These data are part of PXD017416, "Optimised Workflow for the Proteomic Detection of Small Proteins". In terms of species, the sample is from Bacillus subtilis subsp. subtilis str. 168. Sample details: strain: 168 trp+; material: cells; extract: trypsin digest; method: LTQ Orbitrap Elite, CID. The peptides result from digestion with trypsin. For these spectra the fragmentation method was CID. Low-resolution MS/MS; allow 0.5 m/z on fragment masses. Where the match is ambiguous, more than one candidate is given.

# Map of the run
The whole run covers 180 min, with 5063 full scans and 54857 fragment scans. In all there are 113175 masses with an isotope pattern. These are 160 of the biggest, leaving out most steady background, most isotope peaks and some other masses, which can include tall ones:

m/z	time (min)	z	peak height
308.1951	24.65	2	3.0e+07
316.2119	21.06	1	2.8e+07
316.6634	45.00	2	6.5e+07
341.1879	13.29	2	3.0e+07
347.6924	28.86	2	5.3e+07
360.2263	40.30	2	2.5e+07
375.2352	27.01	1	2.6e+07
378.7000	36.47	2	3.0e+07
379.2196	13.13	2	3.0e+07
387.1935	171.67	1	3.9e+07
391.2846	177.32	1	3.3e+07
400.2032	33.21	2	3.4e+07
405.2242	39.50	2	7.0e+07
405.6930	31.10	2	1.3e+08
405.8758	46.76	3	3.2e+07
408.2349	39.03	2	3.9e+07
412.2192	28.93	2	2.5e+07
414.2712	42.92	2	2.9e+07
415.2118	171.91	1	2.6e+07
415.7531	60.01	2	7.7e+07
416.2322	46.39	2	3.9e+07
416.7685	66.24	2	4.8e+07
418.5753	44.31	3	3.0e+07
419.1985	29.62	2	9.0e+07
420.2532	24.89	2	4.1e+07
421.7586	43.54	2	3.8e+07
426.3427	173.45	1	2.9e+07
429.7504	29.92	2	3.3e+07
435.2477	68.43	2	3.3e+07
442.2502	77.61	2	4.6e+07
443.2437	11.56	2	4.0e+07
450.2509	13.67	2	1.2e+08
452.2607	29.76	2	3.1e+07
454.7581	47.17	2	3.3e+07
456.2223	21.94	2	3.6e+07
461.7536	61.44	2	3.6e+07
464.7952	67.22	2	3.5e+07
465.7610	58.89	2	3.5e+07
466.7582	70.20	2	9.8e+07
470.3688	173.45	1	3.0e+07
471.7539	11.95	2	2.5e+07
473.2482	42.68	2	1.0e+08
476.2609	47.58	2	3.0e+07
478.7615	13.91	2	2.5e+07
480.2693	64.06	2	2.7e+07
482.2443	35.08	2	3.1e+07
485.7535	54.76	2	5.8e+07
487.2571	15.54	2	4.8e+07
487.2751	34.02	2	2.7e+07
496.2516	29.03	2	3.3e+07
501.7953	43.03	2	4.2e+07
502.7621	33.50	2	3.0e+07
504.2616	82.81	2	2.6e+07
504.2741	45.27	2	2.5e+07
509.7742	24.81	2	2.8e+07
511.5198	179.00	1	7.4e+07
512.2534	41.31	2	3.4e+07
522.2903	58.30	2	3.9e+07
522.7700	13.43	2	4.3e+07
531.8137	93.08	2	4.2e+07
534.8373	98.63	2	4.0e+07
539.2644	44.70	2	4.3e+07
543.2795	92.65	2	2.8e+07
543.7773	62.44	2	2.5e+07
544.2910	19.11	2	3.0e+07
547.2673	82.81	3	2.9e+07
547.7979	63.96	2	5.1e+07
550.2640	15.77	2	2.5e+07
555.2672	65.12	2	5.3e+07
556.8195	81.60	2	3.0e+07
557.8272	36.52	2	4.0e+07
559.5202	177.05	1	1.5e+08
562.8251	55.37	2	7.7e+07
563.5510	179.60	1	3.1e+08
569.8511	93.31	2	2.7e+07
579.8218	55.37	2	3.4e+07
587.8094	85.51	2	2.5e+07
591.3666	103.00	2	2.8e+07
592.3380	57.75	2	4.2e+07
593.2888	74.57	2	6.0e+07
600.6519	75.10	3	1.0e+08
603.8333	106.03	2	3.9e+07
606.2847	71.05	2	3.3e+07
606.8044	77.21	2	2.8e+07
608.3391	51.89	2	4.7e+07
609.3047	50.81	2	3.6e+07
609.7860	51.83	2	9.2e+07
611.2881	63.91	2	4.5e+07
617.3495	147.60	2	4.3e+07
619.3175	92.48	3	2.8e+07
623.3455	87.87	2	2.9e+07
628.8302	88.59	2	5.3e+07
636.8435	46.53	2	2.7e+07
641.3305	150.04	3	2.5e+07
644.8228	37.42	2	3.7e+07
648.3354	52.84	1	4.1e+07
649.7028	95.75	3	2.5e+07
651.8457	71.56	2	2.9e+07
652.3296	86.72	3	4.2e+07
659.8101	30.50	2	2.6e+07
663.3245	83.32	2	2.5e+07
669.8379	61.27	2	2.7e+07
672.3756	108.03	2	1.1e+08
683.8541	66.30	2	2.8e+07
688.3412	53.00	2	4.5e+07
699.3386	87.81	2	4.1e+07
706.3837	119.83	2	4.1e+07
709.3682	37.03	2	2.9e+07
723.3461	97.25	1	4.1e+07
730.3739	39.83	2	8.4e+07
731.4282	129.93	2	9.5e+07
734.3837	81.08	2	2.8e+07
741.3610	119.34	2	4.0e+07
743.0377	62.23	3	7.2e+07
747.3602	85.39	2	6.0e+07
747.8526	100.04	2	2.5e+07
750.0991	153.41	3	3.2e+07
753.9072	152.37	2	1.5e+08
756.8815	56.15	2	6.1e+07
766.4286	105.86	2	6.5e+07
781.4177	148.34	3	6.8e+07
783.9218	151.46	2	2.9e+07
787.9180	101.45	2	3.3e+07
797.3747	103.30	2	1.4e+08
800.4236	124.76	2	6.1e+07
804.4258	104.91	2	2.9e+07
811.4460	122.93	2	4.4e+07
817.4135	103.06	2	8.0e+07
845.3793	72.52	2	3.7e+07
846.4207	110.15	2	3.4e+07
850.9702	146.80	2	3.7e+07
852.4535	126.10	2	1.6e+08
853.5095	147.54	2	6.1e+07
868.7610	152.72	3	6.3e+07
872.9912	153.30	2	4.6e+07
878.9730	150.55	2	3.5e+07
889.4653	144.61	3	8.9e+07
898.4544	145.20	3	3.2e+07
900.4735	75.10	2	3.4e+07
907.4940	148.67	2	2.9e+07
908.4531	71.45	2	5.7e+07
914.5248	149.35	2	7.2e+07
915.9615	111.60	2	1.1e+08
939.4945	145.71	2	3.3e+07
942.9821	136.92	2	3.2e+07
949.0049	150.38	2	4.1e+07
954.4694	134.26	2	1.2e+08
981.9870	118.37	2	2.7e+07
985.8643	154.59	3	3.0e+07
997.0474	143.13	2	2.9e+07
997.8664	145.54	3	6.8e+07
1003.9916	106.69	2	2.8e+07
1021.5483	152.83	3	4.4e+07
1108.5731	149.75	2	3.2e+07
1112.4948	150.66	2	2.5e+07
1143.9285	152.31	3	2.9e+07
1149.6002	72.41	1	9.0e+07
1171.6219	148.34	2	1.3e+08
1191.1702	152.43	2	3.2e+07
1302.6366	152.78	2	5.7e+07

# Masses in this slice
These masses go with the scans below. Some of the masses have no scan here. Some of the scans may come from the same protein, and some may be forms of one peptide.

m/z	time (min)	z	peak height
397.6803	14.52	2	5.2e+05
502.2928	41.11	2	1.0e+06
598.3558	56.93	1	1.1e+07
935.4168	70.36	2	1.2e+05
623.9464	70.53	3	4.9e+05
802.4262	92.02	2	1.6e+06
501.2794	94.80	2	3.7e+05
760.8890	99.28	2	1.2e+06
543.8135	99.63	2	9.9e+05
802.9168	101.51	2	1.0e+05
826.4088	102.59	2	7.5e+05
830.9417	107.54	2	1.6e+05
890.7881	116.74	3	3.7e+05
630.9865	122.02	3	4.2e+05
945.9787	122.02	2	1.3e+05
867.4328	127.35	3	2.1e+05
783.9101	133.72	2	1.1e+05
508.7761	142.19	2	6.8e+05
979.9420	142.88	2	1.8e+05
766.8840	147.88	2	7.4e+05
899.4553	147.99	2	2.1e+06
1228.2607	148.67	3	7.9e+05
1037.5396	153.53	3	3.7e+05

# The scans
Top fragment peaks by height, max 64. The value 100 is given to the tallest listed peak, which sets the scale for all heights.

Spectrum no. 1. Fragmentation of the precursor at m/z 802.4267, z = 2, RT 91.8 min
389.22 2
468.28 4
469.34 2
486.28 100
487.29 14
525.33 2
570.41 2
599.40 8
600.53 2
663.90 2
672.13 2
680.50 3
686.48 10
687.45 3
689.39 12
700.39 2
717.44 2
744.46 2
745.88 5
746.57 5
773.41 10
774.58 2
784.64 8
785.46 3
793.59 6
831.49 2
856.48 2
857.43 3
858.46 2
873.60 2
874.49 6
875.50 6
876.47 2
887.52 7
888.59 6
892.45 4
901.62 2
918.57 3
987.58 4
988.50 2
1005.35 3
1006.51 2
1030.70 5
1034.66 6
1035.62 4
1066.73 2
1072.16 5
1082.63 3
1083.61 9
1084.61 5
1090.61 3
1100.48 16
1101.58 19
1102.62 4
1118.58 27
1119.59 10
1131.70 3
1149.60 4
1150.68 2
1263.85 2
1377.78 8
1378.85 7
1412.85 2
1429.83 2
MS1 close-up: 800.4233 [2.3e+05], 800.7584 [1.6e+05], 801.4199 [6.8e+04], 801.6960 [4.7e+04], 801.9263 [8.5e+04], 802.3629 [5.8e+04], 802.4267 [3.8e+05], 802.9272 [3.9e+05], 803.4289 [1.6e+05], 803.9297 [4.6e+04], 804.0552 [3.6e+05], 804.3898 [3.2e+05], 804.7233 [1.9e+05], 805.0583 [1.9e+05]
Matched peaks: 468.28 -> y4-H2O, 486.28 -> y4, 487.29 -> y4 iso1, 570.41 -> b6, 599.40 -> y5, 600.53 -> y5 iso1, 686.48 -> y6, 687.45 -> y6 iso1, 689.39 -> y13 2+ or a7, 700.39 -> b7-NH3, 717.44 -> b7, 745.88 -> y14 2+, 773.41 -> y7, 774.58 -> y7 iso1, 793.59 -> p-H2O 2+, 831.49 -> b8, 887.52 -> y8, 918.57 -> b9, 987.58 -> b10-H2O, 1005.35 -> b10, 1006.51 -> b10 iso1, 1034.66 -> y9, 1035.62 -> y9 iso1, 1090.61 -> a11, 1100.48 -> b11-H2O, 1101.58 -> b11-NH3, 1102.62 -> b11-NH3 iso1, 1118.58 -> b11, 1119.59 -> b11 iso1, 1131.70 -> y10-H2O, 1149.60 -> y10, 1150.68 -> y10 iso1, 1377.78 -> y13, 1378.85 -> y13 iso1, 1429.83 -> b14
Likeliest peptide: IIGGNDFNSSIPTIR
Certainty: firm

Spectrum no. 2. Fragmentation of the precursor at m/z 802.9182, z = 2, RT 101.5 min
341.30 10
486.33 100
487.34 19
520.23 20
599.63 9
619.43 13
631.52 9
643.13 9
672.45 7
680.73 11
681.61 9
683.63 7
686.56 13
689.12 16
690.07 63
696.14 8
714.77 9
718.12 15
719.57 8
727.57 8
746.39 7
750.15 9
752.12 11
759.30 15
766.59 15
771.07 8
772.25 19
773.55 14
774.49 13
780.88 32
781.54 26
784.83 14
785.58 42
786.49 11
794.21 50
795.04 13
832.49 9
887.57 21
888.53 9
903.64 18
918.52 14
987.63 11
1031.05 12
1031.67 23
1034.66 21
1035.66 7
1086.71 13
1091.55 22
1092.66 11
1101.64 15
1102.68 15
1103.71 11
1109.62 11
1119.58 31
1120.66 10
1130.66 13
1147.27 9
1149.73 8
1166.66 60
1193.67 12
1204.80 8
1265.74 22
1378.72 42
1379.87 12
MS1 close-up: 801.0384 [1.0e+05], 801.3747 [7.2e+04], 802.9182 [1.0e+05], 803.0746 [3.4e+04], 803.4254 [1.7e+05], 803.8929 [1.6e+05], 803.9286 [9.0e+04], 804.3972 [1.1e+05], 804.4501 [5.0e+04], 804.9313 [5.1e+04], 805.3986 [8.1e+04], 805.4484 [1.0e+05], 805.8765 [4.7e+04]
Compared with scan 1, the neutral mass is about 0.98 Da heavier. The peaks in common include scan 1's y4, y6, y7, y8, y9 and y10.
Matched peaks: 341.30 -> b4, 486.33 -> y4, 487.34 -> y4 iso1, 686.56 -> y6, 690.07 -> y13 2+, 746.39 -> y14 2+, 773.55 -> y7, 794.21 -> p-H2O 2+, 832.49 -> b8, 887.57 -> y8, 888.53 -> y8 iso1, 1034.66 -> y9, 1035.66 -> y9 iso1, 1091.55 -> a11, 1101.64 -> b11-H2O, 1119.58 -> b11, 1120.66 -> b11 iso1, 1149.73 -> y10, 1378.72 -> y13, 1379.87 -> y13 iso1
Likeliest peptide: IIGGN[+0.9840]DFNSSIPTIR
Certainty: good

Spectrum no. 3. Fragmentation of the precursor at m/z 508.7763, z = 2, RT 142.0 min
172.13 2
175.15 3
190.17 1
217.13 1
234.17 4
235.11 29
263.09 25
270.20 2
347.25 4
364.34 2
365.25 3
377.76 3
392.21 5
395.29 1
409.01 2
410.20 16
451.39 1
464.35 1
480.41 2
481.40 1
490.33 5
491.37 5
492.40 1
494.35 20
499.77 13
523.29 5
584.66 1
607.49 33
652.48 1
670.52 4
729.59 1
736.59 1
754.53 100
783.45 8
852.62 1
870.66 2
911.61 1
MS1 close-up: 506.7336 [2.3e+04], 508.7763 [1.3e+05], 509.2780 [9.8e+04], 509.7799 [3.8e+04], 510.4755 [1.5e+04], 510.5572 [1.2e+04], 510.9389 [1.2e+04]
Matched peaks: 234.17 -> y2, 235.11 -> a2, 263.09 -> b2, 347.25 -> y3, 377.76 -> y6 2+, 392.21 -> b3-H2O, 410.20 -> b3, 494.35 -> y4, 499.77 -> p-H2O 2+, 523.29 -> b4, 607.49 -> y5, 670.52 -> b5, 754.53 -> y6, 783.45 -> b6, 870.66 -> b7
Likeliest peptide: DFFLFLSK
Certainty: firm

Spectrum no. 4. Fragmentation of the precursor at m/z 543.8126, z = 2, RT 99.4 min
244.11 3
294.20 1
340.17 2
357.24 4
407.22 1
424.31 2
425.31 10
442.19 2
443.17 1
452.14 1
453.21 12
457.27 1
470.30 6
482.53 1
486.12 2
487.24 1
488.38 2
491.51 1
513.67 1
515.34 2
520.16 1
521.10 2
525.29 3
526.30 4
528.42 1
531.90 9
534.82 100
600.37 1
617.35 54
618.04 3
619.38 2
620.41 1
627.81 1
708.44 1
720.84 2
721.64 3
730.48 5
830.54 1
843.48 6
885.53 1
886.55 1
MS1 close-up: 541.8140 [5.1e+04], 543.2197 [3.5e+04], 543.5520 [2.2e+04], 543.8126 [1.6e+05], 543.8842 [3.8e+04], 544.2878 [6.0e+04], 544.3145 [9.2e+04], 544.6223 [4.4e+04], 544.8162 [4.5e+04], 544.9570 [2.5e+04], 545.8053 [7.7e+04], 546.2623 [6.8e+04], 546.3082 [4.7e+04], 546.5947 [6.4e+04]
Matched peaks: 340.17 -> b3-NH3, 453.21 -> b4-NH3, 470.30 -> b4, 534.82 -> p-H2O 2+, 617.35 -> y5
Likeliest peptide: QDLIPYLPK
Certainty: firm

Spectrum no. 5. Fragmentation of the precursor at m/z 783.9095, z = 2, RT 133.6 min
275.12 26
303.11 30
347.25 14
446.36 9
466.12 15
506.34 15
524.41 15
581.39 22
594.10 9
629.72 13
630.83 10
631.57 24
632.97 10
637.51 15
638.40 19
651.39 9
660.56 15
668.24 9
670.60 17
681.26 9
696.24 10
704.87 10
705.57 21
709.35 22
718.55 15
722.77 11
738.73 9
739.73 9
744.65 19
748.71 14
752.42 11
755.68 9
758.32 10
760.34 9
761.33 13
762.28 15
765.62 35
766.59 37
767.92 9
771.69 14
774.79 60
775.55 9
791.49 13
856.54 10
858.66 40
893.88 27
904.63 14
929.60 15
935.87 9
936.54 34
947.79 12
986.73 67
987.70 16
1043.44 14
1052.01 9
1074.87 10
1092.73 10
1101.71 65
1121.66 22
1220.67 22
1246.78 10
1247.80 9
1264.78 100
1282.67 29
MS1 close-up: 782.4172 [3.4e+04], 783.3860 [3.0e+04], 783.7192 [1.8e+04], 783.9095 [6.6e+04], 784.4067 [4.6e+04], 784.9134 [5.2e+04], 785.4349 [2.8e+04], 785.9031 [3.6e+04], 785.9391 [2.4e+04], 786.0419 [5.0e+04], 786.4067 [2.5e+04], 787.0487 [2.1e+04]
Matched peaks: 347.25 -> y3, 446.36 -> y4, 581.39 -> b4, 631.57 -> y6, 632.97 -> y12 2+, 638.40 -> b5, 709.35 -> b6, 744.65 -> y7, 774.79 -> p-H2O 2+, 858.66 -> y8, 929.60 -> y9, 936.54 -> b8, 986.73 -> y10, 987.70 -> y10 iso1, 1101.71 -> y11, 1121.66 -> b10, 1220.67 -> b11, 1246.78 -> y12-H2O, 1247.80 -> y12-H2O iso1, 1264.78 -> y12
Likeliest peptide: [+26.0157]-LYYDGANLNAVLSK
Certainty: good

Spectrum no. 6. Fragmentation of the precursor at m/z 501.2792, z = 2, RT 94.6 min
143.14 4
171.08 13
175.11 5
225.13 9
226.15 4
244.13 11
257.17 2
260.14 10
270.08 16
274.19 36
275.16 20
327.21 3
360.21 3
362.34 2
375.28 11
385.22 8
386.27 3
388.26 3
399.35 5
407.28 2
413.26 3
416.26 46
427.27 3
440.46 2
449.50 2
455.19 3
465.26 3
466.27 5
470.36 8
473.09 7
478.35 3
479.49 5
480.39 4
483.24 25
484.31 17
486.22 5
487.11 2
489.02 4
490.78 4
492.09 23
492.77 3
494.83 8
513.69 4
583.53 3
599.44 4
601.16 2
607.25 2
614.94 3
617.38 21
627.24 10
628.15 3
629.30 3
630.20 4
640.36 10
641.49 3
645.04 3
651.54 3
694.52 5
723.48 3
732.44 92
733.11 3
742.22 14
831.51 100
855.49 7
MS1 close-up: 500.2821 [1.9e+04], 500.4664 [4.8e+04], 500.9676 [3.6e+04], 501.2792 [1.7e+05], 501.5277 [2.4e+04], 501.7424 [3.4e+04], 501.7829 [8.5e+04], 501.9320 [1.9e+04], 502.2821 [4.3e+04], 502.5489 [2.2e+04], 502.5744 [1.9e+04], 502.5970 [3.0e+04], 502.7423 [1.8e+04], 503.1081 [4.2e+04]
Matched peaks: 143.14 -> a2, 171.08 -> b2, 260.14 -> y2, 270.08 -> b3, 375.28 -> y3, 385.22 -> b4, 386.27 -> b4 iso1, 416.26 -> y7 2+, 486.22 -> y4-H2O, 487.11 -> y4-H2O iso1, 492.09 -> p-H2O 2+, 617.38 -> y5, 627.24 -> b6, 628.15 -> b6 iso1, 732.44 -> y6, 742.22 -> b7, 831.51 -> y7, 855.49 -> b8
Likeliest peptide: GLVDLEDLK
Certainty: firm

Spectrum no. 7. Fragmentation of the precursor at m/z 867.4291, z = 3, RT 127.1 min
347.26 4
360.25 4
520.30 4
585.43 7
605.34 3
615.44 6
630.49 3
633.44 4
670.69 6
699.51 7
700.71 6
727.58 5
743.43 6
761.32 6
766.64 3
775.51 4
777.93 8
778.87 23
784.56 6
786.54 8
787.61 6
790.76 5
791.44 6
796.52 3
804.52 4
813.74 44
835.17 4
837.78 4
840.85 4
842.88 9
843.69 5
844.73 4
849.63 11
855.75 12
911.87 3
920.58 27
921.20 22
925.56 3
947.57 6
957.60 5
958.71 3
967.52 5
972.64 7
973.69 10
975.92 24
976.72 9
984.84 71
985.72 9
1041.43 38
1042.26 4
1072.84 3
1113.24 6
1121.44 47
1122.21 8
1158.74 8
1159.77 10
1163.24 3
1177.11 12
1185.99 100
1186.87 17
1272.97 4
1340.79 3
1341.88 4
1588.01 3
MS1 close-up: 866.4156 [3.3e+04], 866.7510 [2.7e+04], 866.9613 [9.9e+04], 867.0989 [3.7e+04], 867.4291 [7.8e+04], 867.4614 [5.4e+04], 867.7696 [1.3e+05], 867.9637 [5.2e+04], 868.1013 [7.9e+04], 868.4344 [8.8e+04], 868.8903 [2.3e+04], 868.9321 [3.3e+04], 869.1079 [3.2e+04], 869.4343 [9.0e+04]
Matched peaks: 347.26 -> y3, 360.25 -> b3, 520.30 -> b4, 633.44 -> b5, 727.58 -> y13 2+, 761.32 -> b6, 777.93 -> y14 2+, 778.87 -> b14-H2O 2+, 784.56 -> y7, 813.74 -> y15 2+, 920.58 -> y17 2+, 975.92 -> y18-H2O 2+ or y18-NH3 2+, 984.84 -> y18 2+, 1041.43 -> y19 2+, 1121.44 -> y20 2+, 1185.99 -> y21 2+, 1340.79 -> y12
Likeliest peptide: TEEC[+57.0215]IQTIATIADQELNSHVSLK
Certainty: good

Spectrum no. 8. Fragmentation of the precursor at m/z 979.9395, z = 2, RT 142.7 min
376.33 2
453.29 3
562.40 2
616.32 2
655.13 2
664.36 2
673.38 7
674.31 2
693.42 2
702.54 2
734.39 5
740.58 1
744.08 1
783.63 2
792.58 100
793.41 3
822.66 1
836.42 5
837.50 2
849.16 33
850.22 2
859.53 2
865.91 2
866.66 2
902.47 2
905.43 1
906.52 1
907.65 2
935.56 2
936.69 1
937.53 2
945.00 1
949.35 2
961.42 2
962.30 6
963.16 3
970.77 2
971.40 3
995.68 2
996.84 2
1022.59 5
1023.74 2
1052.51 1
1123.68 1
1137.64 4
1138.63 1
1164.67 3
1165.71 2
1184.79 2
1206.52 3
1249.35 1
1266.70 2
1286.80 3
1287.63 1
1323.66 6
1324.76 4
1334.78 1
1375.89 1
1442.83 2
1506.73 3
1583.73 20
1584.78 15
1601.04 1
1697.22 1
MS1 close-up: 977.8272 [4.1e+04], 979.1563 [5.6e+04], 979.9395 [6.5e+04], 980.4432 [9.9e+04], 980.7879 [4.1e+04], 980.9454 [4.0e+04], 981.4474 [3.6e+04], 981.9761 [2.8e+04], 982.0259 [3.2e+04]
Matched peaks: 376.33 -> b3, 453.29 -> y3, 616.32 -> y4, 673.38 -> y5, 674.31 -> y5 iso1, 792.58 -> y12 2+, 836.42 -> y6, 837.50 -> y6 iso1, 849.16 -> y13 2+, 937.53 -> b8, 1022.59 -> y7, 1023.74 -> y7 iso1, 1137.64 -> y8, 1138.63 -> y8 iso1, 1286.80 -> b10, 1287.63 -> b10 iso1, 1323.66 -> y10, 1324.76 -> y10 iso1, 1506.73 -> b12, 1583.73 -> y12, 1584.78 -> y12 iso1
Likeliest peptide: VYLPYGEDWYGYFMR
Certainty: firm

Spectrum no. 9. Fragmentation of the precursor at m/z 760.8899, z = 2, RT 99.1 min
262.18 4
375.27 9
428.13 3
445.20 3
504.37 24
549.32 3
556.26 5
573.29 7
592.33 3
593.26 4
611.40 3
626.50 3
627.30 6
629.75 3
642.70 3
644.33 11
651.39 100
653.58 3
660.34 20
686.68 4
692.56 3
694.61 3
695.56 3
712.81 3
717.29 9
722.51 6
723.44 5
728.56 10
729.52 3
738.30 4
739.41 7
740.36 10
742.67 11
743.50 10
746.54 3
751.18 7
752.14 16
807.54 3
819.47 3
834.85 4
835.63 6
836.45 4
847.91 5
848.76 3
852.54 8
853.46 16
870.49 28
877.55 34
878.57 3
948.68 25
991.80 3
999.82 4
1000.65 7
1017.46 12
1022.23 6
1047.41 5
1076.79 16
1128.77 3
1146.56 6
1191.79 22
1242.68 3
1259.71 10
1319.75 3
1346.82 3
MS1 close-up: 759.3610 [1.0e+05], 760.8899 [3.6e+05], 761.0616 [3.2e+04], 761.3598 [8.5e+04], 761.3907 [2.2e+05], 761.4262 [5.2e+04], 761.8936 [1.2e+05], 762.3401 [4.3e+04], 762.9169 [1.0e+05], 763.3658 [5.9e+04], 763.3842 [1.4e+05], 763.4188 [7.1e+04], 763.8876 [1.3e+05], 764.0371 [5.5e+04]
Matched peaks: 262.18 -> y2, 375.27 -> y3, 428.13 -> b4-NH3, 445.20 -> b4, 504.37 -> y4, 556.26 -> b5-NH3, 573.29 -> b5, 627.30 -> b6-NH3, 644.33 -> b6, 651.39 -> y5, 660.34 -> y11 2+, 717.29 -> y12 2+, 739.41 -> b7-H2O, 740.36 -> b7-NH3, 746.54 -> y6-H2O, 752.14 -> p-H2O 2+, 852.54 -> b8-H2O, 853.46 -> b8-NH3, 870.49 -> b8, 877.55 -> y7, 878.57 -> y7 iso1, 948.68 -> y8, 1017.46 -> b9, 1076.79 -> y9, 1146.56 -> b10, 1191.79 -> y10, 1242.68 -> b11-NH3, 1259.71 -> b11, 1319.75 -> y11, 1346.82 -> b12
Likeliest peptide: SNQDQALIFELSR
Certainty: firm

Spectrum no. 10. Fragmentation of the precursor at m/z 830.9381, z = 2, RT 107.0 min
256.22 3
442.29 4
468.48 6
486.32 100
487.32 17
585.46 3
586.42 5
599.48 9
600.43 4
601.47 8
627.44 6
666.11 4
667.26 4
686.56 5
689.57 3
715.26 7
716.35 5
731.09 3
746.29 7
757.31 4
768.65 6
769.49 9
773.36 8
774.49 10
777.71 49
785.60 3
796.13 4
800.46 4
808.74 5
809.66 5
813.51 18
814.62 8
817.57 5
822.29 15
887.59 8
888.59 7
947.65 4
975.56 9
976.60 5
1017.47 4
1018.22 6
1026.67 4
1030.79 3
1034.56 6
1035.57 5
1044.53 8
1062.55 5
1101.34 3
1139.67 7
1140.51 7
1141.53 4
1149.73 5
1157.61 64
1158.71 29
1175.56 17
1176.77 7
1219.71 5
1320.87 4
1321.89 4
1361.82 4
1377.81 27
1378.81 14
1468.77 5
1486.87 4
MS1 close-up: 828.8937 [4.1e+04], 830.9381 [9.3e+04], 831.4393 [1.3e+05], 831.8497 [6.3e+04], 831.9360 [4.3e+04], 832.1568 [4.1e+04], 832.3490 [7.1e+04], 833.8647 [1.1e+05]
Relative to scan 1, the neutral mass is about 57.02 Da heavier. Shared peaks include scan 1's y4, y5, y6, y7, y8, y10 and y13. Shifted by that mass: scan 1's b6 to 627.44, b7 to 774.49, b9 to 975.56, b10 to 1062.55, b11 to 1175.56.
Matched peaks: 256.22 -> a2, 486.32 -> y4, 487.32 -> y4 iso1, 599.48 -> y5, 600.43 -> y5 iso1, 627.44 -> b6, 686.56 -> y6, 689.57 -> y13 2+, 773.36 -> y7, 774.49 -> b7, 822.29 -> p-H2O 2+, 887.59 -> y8, 975.56 -> b9, 976.60 -> b9 iso1, 1044.53 -> b10-H2O, 1062.55 -> b10, 1149.73 -> y10, 1157.61 -> b11-H2O, 1158.71 -> b11-H2O iso1, 1175.56 -> b11, 1320.87 -> y12, 1321.89 -> y12 iso1, 1377.81 -> y13, 1378.81 -> y13 iso1, 1468.77 -> b14-H2O, 1486.87 -> b14
Likeliest peptide: [+57.0215]-IIGGNDFNSSIPTIR
Certainty: good

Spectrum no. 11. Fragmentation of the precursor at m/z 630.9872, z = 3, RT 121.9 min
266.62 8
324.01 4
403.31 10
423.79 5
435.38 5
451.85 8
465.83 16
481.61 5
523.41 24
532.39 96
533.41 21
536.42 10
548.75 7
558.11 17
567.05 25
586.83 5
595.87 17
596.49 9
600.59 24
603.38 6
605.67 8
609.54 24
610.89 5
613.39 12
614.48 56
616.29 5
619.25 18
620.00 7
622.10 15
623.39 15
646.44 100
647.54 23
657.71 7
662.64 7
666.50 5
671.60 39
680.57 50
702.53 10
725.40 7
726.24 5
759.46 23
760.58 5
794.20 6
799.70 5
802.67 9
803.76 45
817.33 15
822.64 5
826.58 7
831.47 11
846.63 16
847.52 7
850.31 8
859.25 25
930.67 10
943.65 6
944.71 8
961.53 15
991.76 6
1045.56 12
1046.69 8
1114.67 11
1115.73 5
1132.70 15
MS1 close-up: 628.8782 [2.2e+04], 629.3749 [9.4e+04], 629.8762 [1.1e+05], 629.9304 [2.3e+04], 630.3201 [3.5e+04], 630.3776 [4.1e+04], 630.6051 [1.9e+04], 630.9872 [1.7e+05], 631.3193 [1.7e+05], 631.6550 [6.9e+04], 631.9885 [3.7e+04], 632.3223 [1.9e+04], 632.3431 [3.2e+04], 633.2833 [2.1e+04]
Matched peaks: 423.79 -> y7 2+, 435.38 -> y3, 465.83 -> b8 2+, 481.61 -> y8 2+, 523.41 -> b9 2+, 532.39 -> y4, 533.41 -> y4 iso1, 567.05 -> b10 2+, 614.48 -> b11-H2O 2+, 623.39 -> b11 2+, 646.44 -> y5, 647.54 -> y5 iso1, 671.60 -> b12-H2O 2+, 680.57 -> b12 2+, 702.53 -> b6, 759.46 -> y6, 760.58 -> y6 iso1, 802.67 -> b14 2+, 817.33 -> b7, 846.63 -> y7, 847.52 -> y7 iso1, 859.25 -> b15 2+, 943.65 -> y8-H2O, 961.53 -> y8, 1045.56 -> b9, 1046.69 -> b9 iso1, 1132.70 -> b10
Likeliest peptide: TEKDIDDLDSLNPFLR
Certainty: firm

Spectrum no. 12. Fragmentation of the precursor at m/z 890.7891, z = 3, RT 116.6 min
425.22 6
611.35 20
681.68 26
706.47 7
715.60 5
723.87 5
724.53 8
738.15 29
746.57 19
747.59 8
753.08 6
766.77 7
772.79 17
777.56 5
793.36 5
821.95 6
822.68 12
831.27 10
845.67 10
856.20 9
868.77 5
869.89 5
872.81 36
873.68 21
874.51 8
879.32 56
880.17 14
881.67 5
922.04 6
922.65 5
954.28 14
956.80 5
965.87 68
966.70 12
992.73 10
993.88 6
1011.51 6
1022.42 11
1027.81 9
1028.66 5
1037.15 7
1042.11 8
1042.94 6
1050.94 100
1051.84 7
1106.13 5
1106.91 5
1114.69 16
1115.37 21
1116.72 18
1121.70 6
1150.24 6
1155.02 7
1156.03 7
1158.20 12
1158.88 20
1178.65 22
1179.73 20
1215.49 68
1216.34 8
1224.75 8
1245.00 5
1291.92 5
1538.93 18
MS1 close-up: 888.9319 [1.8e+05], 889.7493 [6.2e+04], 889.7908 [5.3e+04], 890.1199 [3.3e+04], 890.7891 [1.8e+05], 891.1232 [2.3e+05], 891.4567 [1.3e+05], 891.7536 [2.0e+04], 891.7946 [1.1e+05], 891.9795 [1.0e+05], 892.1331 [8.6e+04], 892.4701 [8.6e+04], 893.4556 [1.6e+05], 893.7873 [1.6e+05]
Matched peaks: 611.35 -> b6-NH3, 681.68 -> b13-H2O 2+, 724.53 -> b7-NH3, 746.57 -> y7, 747.59 -> y7 iso1, 772.79 -> y14 2+ or y22 3+, 821.95 -> y15 2+, 831.27 -> b16-H2O 2+, 845.67 -> y8, 872.81 -> y16 2+, 922.04 -> y17 2+, 954.28 -> b18-H2O 2+, 956.80 -> y18-H2O 2+, 965.87 -> y18 2+, 992.73 -> y9, 993.88 -> y9 iso1, 1022.42 -> y19 2+, 1050.94 -> y20 2+, 1114.69 -> y21 2+, 1121.70 -> y10, 1158.20 -> y22 2+, 1178.65 -> y11, 1179.73 -> y11 iso1, 1215.49 -> y23 2+, 1224.75 -> b12-H2O, 1291.92 -> y12
Likeliest peptide: QLNSQGLSVTVDHLGEFVNSAEVAR
Certainty: firm

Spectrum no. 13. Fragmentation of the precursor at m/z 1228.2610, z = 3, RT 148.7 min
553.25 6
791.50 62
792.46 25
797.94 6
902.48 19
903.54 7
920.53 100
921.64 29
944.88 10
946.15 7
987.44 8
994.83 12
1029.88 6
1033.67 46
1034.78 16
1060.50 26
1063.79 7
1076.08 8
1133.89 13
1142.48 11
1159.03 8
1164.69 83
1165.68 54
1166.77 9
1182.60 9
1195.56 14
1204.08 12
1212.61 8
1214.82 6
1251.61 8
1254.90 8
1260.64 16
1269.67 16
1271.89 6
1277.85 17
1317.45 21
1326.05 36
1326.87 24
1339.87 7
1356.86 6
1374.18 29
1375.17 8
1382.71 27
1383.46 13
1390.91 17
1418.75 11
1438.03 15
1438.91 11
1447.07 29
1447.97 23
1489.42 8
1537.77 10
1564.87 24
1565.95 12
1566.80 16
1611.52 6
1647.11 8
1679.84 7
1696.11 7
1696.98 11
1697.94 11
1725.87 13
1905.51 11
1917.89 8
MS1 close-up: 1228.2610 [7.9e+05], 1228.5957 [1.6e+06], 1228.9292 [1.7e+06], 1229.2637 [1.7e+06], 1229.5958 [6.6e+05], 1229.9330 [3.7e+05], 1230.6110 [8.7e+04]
Matched peaks: 791.50 -> y7, 792.46 -> y7 iso1, 902.48 -> y8-H2O, 920.53 -> y8, 921.64 -> y8 iso1, 946.15 -> y16-H2O 2+, 994.83 -> b17 2+, 1033.67 -> y9, 1034.78 -> y9 iso1, 1060.50 -> y18 2+, 1133.89 -> y19 2+, 1164.69 -> y10, 1165.68 -> y10 iso1, 1254.90 -> b11, 1271.89 -> y21 2+, 1277.85 -> y11, 1326.05 -> b22 2+, 1438.03 -> b24-H2O 2+, 1447.07 -> b24 2+, 1564.87 -> b13, 1565.95 -> b13 iso1, 1566.80 -> y13
Likeliest peptide: LLDFGYHPPTIYFPLNVEEC[+57.0215]IMIEPTETESK
Certainty: good

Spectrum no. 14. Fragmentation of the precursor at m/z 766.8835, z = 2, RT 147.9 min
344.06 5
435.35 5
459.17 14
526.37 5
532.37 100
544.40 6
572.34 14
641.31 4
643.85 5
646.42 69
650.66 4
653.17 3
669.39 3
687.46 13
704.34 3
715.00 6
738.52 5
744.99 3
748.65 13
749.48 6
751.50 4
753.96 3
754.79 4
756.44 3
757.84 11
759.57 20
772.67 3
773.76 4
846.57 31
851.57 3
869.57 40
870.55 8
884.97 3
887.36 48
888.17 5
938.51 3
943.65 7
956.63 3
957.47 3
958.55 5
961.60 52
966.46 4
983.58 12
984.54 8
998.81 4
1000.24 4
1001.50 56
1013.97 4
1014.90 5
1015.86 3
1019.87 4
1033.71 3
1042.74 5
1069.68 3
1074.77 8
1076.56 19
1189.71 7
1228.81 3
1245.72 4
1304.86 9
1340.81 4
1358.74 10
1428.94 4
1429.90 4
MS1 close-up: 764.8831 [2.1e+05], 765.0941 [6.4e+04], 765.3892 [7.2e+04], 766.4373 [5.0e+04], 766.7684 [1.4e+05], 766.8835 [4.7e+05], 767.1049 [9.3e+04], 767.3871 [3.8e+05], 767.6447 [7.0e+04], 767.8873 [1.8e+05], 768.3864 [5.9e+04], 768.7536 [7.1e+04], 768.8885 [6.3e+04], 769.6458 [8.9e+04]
Compared with scan 11, this peptide measures about 358.19 Da lighter. Shared peaks include that scan's y3, y4, y5, y6, y7 and y8. Shifted by that mass: that scan's b7 to 459.17 (b4 here), b9 to 687.46 (b6 here).
Matched peaks: 435.35 -> y3, 459.17 -> b4, 532.37 -> y4, 544.40 -> a5, 572.34 -> b5, 646.42 -> y5, 669.39 -> b6-H2O, 687.46 -> b6, 756.44 -> b7-H2O, 757.84 -> p-H2O 2+, 759.57 -> y6, 846.57 -> y7, 887.36 -> b8, 888.17 -> b8 iso1, 943.65 -> y8-H2O, 961.60 -> y8, 983.58 -> b9-H2O, 1001.50 -> b9, 1074.77 -> y9, 1189.71 -> y10, 1245.72 -> b11, 1304.86 -> y11, 1340.81 -> b12-H2O, 1358.74 -> b12
Likeliest peptide: DIDDLDSLNPFLR
Certainty: firm

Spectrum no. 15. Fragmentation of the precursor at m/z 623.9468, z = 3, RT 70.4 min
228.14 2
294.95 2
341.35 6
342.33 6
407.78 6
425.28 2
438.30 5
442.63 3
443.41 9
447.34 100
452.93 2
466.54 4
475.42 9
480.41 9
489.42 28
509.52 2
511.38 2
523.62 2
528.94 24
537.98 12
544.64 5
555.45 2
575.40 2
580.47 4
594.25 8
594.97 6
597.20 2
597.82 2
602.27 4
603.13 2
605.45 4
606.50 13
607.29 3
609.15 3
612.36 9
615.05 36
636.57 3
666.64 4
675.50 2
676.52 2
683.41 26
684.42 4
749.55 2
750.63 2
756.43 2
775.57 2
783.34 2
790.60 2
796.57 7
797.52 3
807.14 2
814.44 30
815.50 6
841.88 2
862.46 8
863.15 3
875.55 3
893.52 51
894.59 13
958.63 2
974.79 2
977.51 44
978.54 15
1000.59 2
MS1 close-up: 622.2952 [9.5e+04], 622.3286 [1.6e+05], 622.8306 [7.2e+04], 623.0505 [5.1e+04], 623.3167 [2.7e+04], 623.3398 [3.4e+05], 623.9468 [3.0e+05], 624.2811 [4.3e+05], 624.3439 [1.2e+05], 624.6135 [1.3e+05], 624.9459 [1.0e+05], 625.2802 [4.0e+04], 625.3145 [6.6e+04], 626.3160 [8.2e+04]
Matched peaks: 342.33 -> y6 2+, 407.78 -> b8 2+, 438.30 -> y8-H2O 2+, 447.34 -> y8 2+, 480.41 -> b9-H2O 2+, 489.42 -> b9 2+, 528.94 -> y9 2+ or b10-H2O 2+, 537.98 -> b10 2+, 602.27 -> y10 2+, 683.41 -> y6, 684.42 -> y6 iso1, 814.44 -> b8, 815.50 -> b8 iso1, 862.46 -> b16 2+, 893.52 -> y8, 894.59 -> y8 iso1, 977.51 -> b9, 978.54 -> b9 iso1
Likeliest peptide: NHGVDSGFYPLGSC[+57.0215]TMK
Certainty: firm

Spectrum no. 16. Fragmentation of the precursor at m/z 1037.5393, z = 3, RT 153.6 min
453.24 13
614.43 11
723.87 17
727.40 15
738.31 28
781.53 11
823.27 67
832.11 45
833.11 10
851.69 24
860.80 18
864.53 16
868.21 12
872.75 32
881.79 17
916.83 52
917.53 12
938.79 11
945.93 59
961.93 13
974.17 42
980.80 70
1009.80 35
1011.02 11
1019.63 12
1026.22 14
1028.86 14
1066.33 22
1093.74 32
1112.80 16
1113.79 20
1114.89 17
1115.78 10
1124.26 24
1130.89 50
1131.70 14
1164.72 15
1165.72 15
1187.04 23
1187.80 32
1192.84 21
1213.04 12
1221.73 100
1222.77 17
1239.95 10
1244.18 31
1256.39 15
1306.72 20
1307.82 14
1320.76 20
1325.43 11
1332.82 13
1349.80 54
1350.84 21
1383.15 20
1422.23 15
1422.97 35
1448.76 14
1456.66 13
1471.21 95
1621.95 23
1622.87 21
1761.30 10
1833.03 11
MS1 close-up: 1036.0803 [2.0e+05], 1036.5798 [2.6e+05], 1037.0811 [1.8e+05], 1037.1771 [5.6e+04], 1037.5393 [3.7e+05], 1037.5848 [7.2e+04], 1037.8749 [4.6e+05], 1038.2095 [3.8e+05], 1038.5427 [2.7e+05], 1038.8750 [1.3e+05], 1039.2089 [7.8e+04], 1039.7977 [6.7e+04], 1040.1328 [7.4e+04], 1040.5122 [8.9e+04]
Matched peaks: 614.43 -> b6, 723.87 -> b13 2+, 727.40 -> b7, 738.31 -> y6, 781.53 -> b14 2+, 823.27 -> b15-H2O 2+, 832.11 -> b15 2+, 851.69 -> y7, 864.53 -> b8, 872.75 -> b16-H2O 2+, 881.79 -> b16 2+, 945.93 -> b17 2+, 974.17 -> b18 2+, 980.80 -> y8, 1009.80 -> b19 2+, 1066.33 -> b20 2+, 1093.74 -> y9, 1124.26 -> y20 2+, 1130.89 -> b21 2+, 1164.72 -> y10, 1187.04 -> b22 2+, 1192.84 -> y21 2+, 1221.73 -> y11, 1222.77 -> y11 iso1, 1325.43 -> b24 2+, 1332.82 -> y12-NH3, 1349.80 -> y12, 1350.84 -> y12 iso1, 1383.15 -> b25 2+, 1422.23 -> y26 2+, 1448.76 -> y13, 1471.21 -> y27 2+
Likeliest peptide: [+57.0215]-IPGFAAIHPLQDEDTVQGALELLYDLSK
Certainty: tentative

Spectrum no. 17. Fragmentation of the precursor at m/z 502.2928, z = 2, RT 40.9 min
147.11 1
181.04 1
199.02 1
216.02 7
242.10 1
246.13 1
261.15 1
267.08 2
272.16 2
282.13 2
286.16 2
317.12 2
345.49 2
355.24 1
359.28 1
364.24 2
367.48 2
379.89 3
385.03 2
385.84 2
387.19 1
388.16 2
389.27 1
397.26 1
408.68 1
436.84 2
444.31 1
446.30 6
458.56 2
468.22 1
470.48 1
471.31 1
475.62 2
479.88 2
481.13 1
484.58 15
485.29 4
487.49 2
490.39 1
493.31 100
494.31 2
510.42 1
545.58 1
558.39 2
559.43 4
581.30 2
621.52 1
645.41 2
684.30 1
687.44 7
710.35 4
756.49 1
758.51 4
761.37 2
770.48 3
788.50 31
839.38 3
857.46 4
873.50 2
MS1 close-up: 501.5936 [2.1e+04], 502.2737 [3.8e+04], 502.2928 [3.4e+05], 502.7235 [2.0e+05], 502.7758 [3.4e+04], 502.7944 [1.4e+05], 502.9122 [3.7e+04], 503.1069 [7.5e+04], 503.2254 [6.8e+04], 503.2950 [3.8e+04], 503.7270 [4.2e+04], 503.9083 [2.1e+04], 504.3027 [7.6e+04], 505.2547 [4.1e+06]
Matched peaks: 216.02 -> b2, 446.30 -> y4, 493.31 -> p-H2O 2+, 558.39 -> b5, 559.43 -> y5, 645.41 -> b6, 687.44 -> y6, 758.51 -> b7, 770.48 -> y7-H2O, 788.50 -> y7, 839.38 -> b8-H2O, 857.46 -> b8
Likeliest peptide: SQTQLSLVK
Certainty: firm

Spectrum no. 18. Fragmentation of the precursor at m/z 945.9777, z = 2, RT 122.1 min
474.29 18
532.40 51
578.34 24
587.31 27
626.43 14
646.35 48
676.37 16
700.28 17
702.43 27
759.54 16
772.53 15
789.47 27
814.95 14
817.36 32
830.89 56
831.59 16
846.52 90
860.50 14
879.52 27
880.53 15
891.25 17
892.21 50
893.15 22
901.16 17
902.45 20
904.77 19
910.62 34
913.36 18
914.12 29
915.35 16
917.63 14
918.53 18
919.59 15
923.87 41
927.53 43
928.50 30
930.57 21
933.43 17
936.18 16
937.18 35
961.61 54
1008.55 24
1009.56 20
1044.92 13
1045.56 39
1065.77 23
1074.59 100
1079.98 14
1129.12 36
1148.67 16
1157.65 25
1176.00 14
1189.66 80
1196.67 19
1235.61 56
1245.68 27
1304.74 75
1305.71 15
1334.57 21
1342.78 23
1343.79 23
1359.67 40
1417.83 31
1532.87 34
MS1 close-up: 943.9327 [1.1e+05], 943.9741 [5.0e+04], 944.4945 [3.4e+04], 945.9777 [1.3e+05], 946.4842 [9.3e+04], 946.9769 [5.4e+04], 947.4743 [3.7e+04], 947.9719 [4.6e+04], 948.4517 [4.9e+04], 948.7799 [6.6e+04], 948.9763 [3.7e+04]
The same neutral mass as scan 11, at another charge and at about the same time. The peaks in common include scan 11's b6, b7, b9, y4, y5, y6, y7 and y8.
Matched peaks: 474.29 -> b4, 532.40 -> y4, 587.31 -> b5, 646.35 -> y5, 702.43 -> b6, 759.54 -> y6, 789.47 -> a7, 817.36 -> b7, 830.89 -> y14 2+, 846.52 -> y7, 930.57 -> b8, 937.18 -> p-H2O 2+, 961.61 -> y8, 1045.56 -> b9, 1074.59 -> y9, 1189.66 -> y10, 1245.68 -> b11, 1304.74 -> y11, 1305.71 -> y11 iso1, 1359.67 -> b12, 1417.83 -> y12, 1532.87 -> y13
Likeliest peptide: TEKDIDDLDSLNPFLR
Certainty: firm

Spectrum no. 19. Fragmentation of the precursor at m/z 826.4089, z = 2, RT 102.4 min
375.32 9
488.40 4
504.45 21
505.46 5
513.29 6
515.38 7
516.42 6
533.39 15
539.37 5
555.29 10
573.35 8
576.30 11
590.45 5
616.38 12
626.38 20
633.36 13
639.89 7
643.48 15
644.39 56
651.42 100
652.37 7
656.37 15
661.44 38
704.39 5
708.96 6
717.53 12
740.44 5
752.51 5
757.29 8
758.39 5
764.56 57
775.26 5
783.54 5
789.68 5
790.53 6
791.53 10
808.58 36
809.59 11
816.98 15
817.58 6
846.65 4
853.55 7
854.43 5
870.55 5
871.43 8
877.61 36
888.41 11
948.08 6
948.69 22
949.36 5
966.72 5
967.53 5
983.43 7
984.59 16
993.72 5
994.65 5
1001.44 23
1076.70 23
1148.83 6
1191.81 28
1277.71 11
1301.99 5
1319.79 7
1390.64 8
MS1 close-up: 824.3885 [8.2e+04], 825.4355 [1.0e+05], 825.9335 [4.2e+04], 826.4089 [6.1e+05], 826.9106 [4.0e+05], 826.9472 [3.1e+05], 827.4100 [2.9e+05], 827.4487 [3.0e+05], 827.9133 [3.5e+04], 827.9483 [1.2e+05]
Relative to scan 9, the neutral mass is about 131.04 Da heavier. Recurring here: scan 9's y4, y5, y7, y8, y9, y10, y11 and y12 2+. Moved by the same mass: that scan's b4 to 576.30 (b5 here), b5 to 704.39 (b6 here), b6 to 775.26 (b7 here), b8 to 1001.44 (b9 here), b10 to 1277.71 (b11 here).
Matched peaks: 375.32 -> y3, 504.45 -> y4, 505.46 -> y4 iso1, 576.30 -> b5, 633.36 -> y5-H2O, 651.42 -> y5, 652.37 -> y5 iso1, 704.39 -> b6, 717.53 -> y12 2+, 757.29 -> b7-H2O, 764.56 -> y6, 775.26 -> b7, 817.58 -> p-H2O 2+, 870.55 -> b8-H2O, 871.43 -> b8-NH3, 877.61 -> y7, 888.41 -> b8, 948.69 -> y8, 984.59 -> b9-NH3, 1001.44 -> b9, 1076.70 -> y9, 1191.81 -> y10, 1277.71 -> b11, 1319.79 -> y11, 1390.64 -> b12
Likeliest peptide: MSNQDQALIFELSR
Certainty: firm

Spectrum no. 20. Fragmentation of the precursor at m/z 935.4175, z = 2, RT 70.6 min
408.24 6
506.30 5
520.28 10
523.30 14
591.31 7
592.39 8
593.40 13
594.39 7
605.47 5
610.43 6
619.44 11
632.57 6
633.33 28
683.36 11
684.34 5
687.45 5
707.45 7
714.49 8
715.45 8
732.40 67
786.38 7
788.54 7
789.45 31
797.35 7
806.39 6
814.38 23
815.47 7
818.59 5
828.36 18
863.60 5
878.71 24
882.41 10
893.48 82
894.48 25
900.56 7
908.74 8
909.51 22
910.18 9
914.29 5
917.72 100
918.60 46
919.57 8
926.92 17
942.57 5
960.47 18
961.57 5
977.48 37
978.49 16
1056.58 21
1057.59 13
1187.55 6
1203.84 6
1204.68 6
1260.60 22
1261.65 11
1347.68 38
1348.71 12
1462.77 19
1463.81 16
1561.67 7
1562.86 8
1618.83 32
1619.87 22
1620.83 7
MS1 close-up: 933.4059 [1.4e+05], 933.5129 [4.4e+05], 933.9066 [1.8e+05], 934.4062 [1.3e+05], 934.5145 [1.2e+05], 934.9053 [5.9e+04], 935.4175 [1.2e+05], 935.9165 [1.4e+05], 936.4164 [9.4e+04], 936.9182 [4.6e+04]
The same neutral mass as scan 15, in a different charge state and at about the same time. Recurring here: that scan's b8, b9, y6 and y8.
Matched peaks: 408.24 -> b4, 506.30 -> b5-NH3, 523.30 -> b5, 592.39 -> b6-H2O, 593.40 -> b6-NH3 or y10-H2O 2+, 610.43 -> b6, 683.36 -> y6, 684.34 -> y6 iso1, 786.38 -> a8, 797.35 -> b8-NH3, 814.38 -> b8, 815.47 -> b8 iso1, 878.71 -> y16 2+, 893.48 -> y8, 894.48 -> y8 iso1, 960.47 -> b9-NH3, 961.57 -> b9-NH3 iso1, 977.48 -> b9, 978.49 -> b9 iso1, 1056.58 -> y9, 1057.59 -> y9 iso1, 1187.55 -> b11, 1260.60 -> y11, 1261.65 -> y11 iso1, 1347.68 -> y12, 1348.71 -> y12 iso1, 1462.77 -> y13, 1463.81 -> y13 iso1, 1561.67 -> y14, 1562.86 -> y14 iso1, 1618.83 -> y15, 1619.87 -> y15 iso1
Likeliest peptide: NHGVDSGFYPLGSC[+57.0215]TMK
Certainty: firm

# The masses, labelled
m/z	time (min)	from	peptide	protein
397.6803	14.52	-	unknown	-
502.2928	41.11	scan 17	SQTQLSLVK	putB
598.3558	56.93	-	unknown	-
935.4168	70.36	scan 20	NHGVDSGFYPLGSC[+57.0215]TMK	gcvPB
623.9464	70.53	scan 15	NHGVDSGFYPLGSC[+57.0215]TMK	gcvPB
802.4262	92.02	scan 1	IIGGNDFNSSIPTIR	putB
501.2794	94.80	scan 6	GLVDLEDLK	gcvPB
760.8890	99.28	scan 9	SNQDQALIFELSR	gcvPB
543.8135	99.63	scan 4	QDLIPYLPK	gcvPB
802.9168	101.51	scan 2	IIGGN[+0.9840]DFNSSIPTIR	putB
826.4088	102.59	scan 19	MSNQDQALIFELSR	gcvPB
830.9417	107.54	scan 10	[+57.0215]-IIGGNDFNSSIPTIR	putB
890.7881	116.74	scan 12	QLNSQGLSVTVDHLGEFVNSAEVAR	putB
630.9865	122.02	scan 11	TEKDIDDLDSLNPFLR	putB
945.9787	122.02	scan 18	TEKDIDDLDSLNPFLR	putB
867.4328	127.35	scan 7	TEEC[+57.0215]IQTIATIADQELNSHVSLK	putB
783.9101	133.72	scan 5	[+26.0157]-LYYDGANLNAVLSK	gcvPB
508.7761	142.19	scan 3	DFFLFLSK	putB
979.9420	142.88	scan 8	VYLPYGEDWYGYFMR	putB
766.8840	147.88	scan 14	DIDDLDSLNPFLR	putB
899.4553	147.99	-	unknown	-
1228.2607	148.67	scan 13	LLDFGYHPPTIYFPLNVEEC[+57.0215]IMIEPTETESK	gcvPB
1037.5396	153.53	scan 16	[+57.0215]-IPGFAAIHPLQDEDTVQGALELLYDLSK (only a guess)	gcvPB, if the peptide is right

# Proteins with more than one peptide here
- Scans 1, 2, 3, 7, 8, 10, 11, 12, 14, 17 and 18: 8 peptides of Proline dehydrogenase 2 (putB, P94390). These scans cover residues 5-12, 32-71, 74-96, 165-180, 255-263 and 270-284 of its 303 residues.
- Scans 4, 5, 6, 9, 13, 15, 19 and 20: 7 peptides of Probable glycine dehydrogenase (decarboxylating) subunit 2 (gcvPB, P54377). These scans cover residues 1-14, 67-83, 196-204, 243-256, 293-301 and 404-434 of its 488 residues. Scan 16 may belong here too.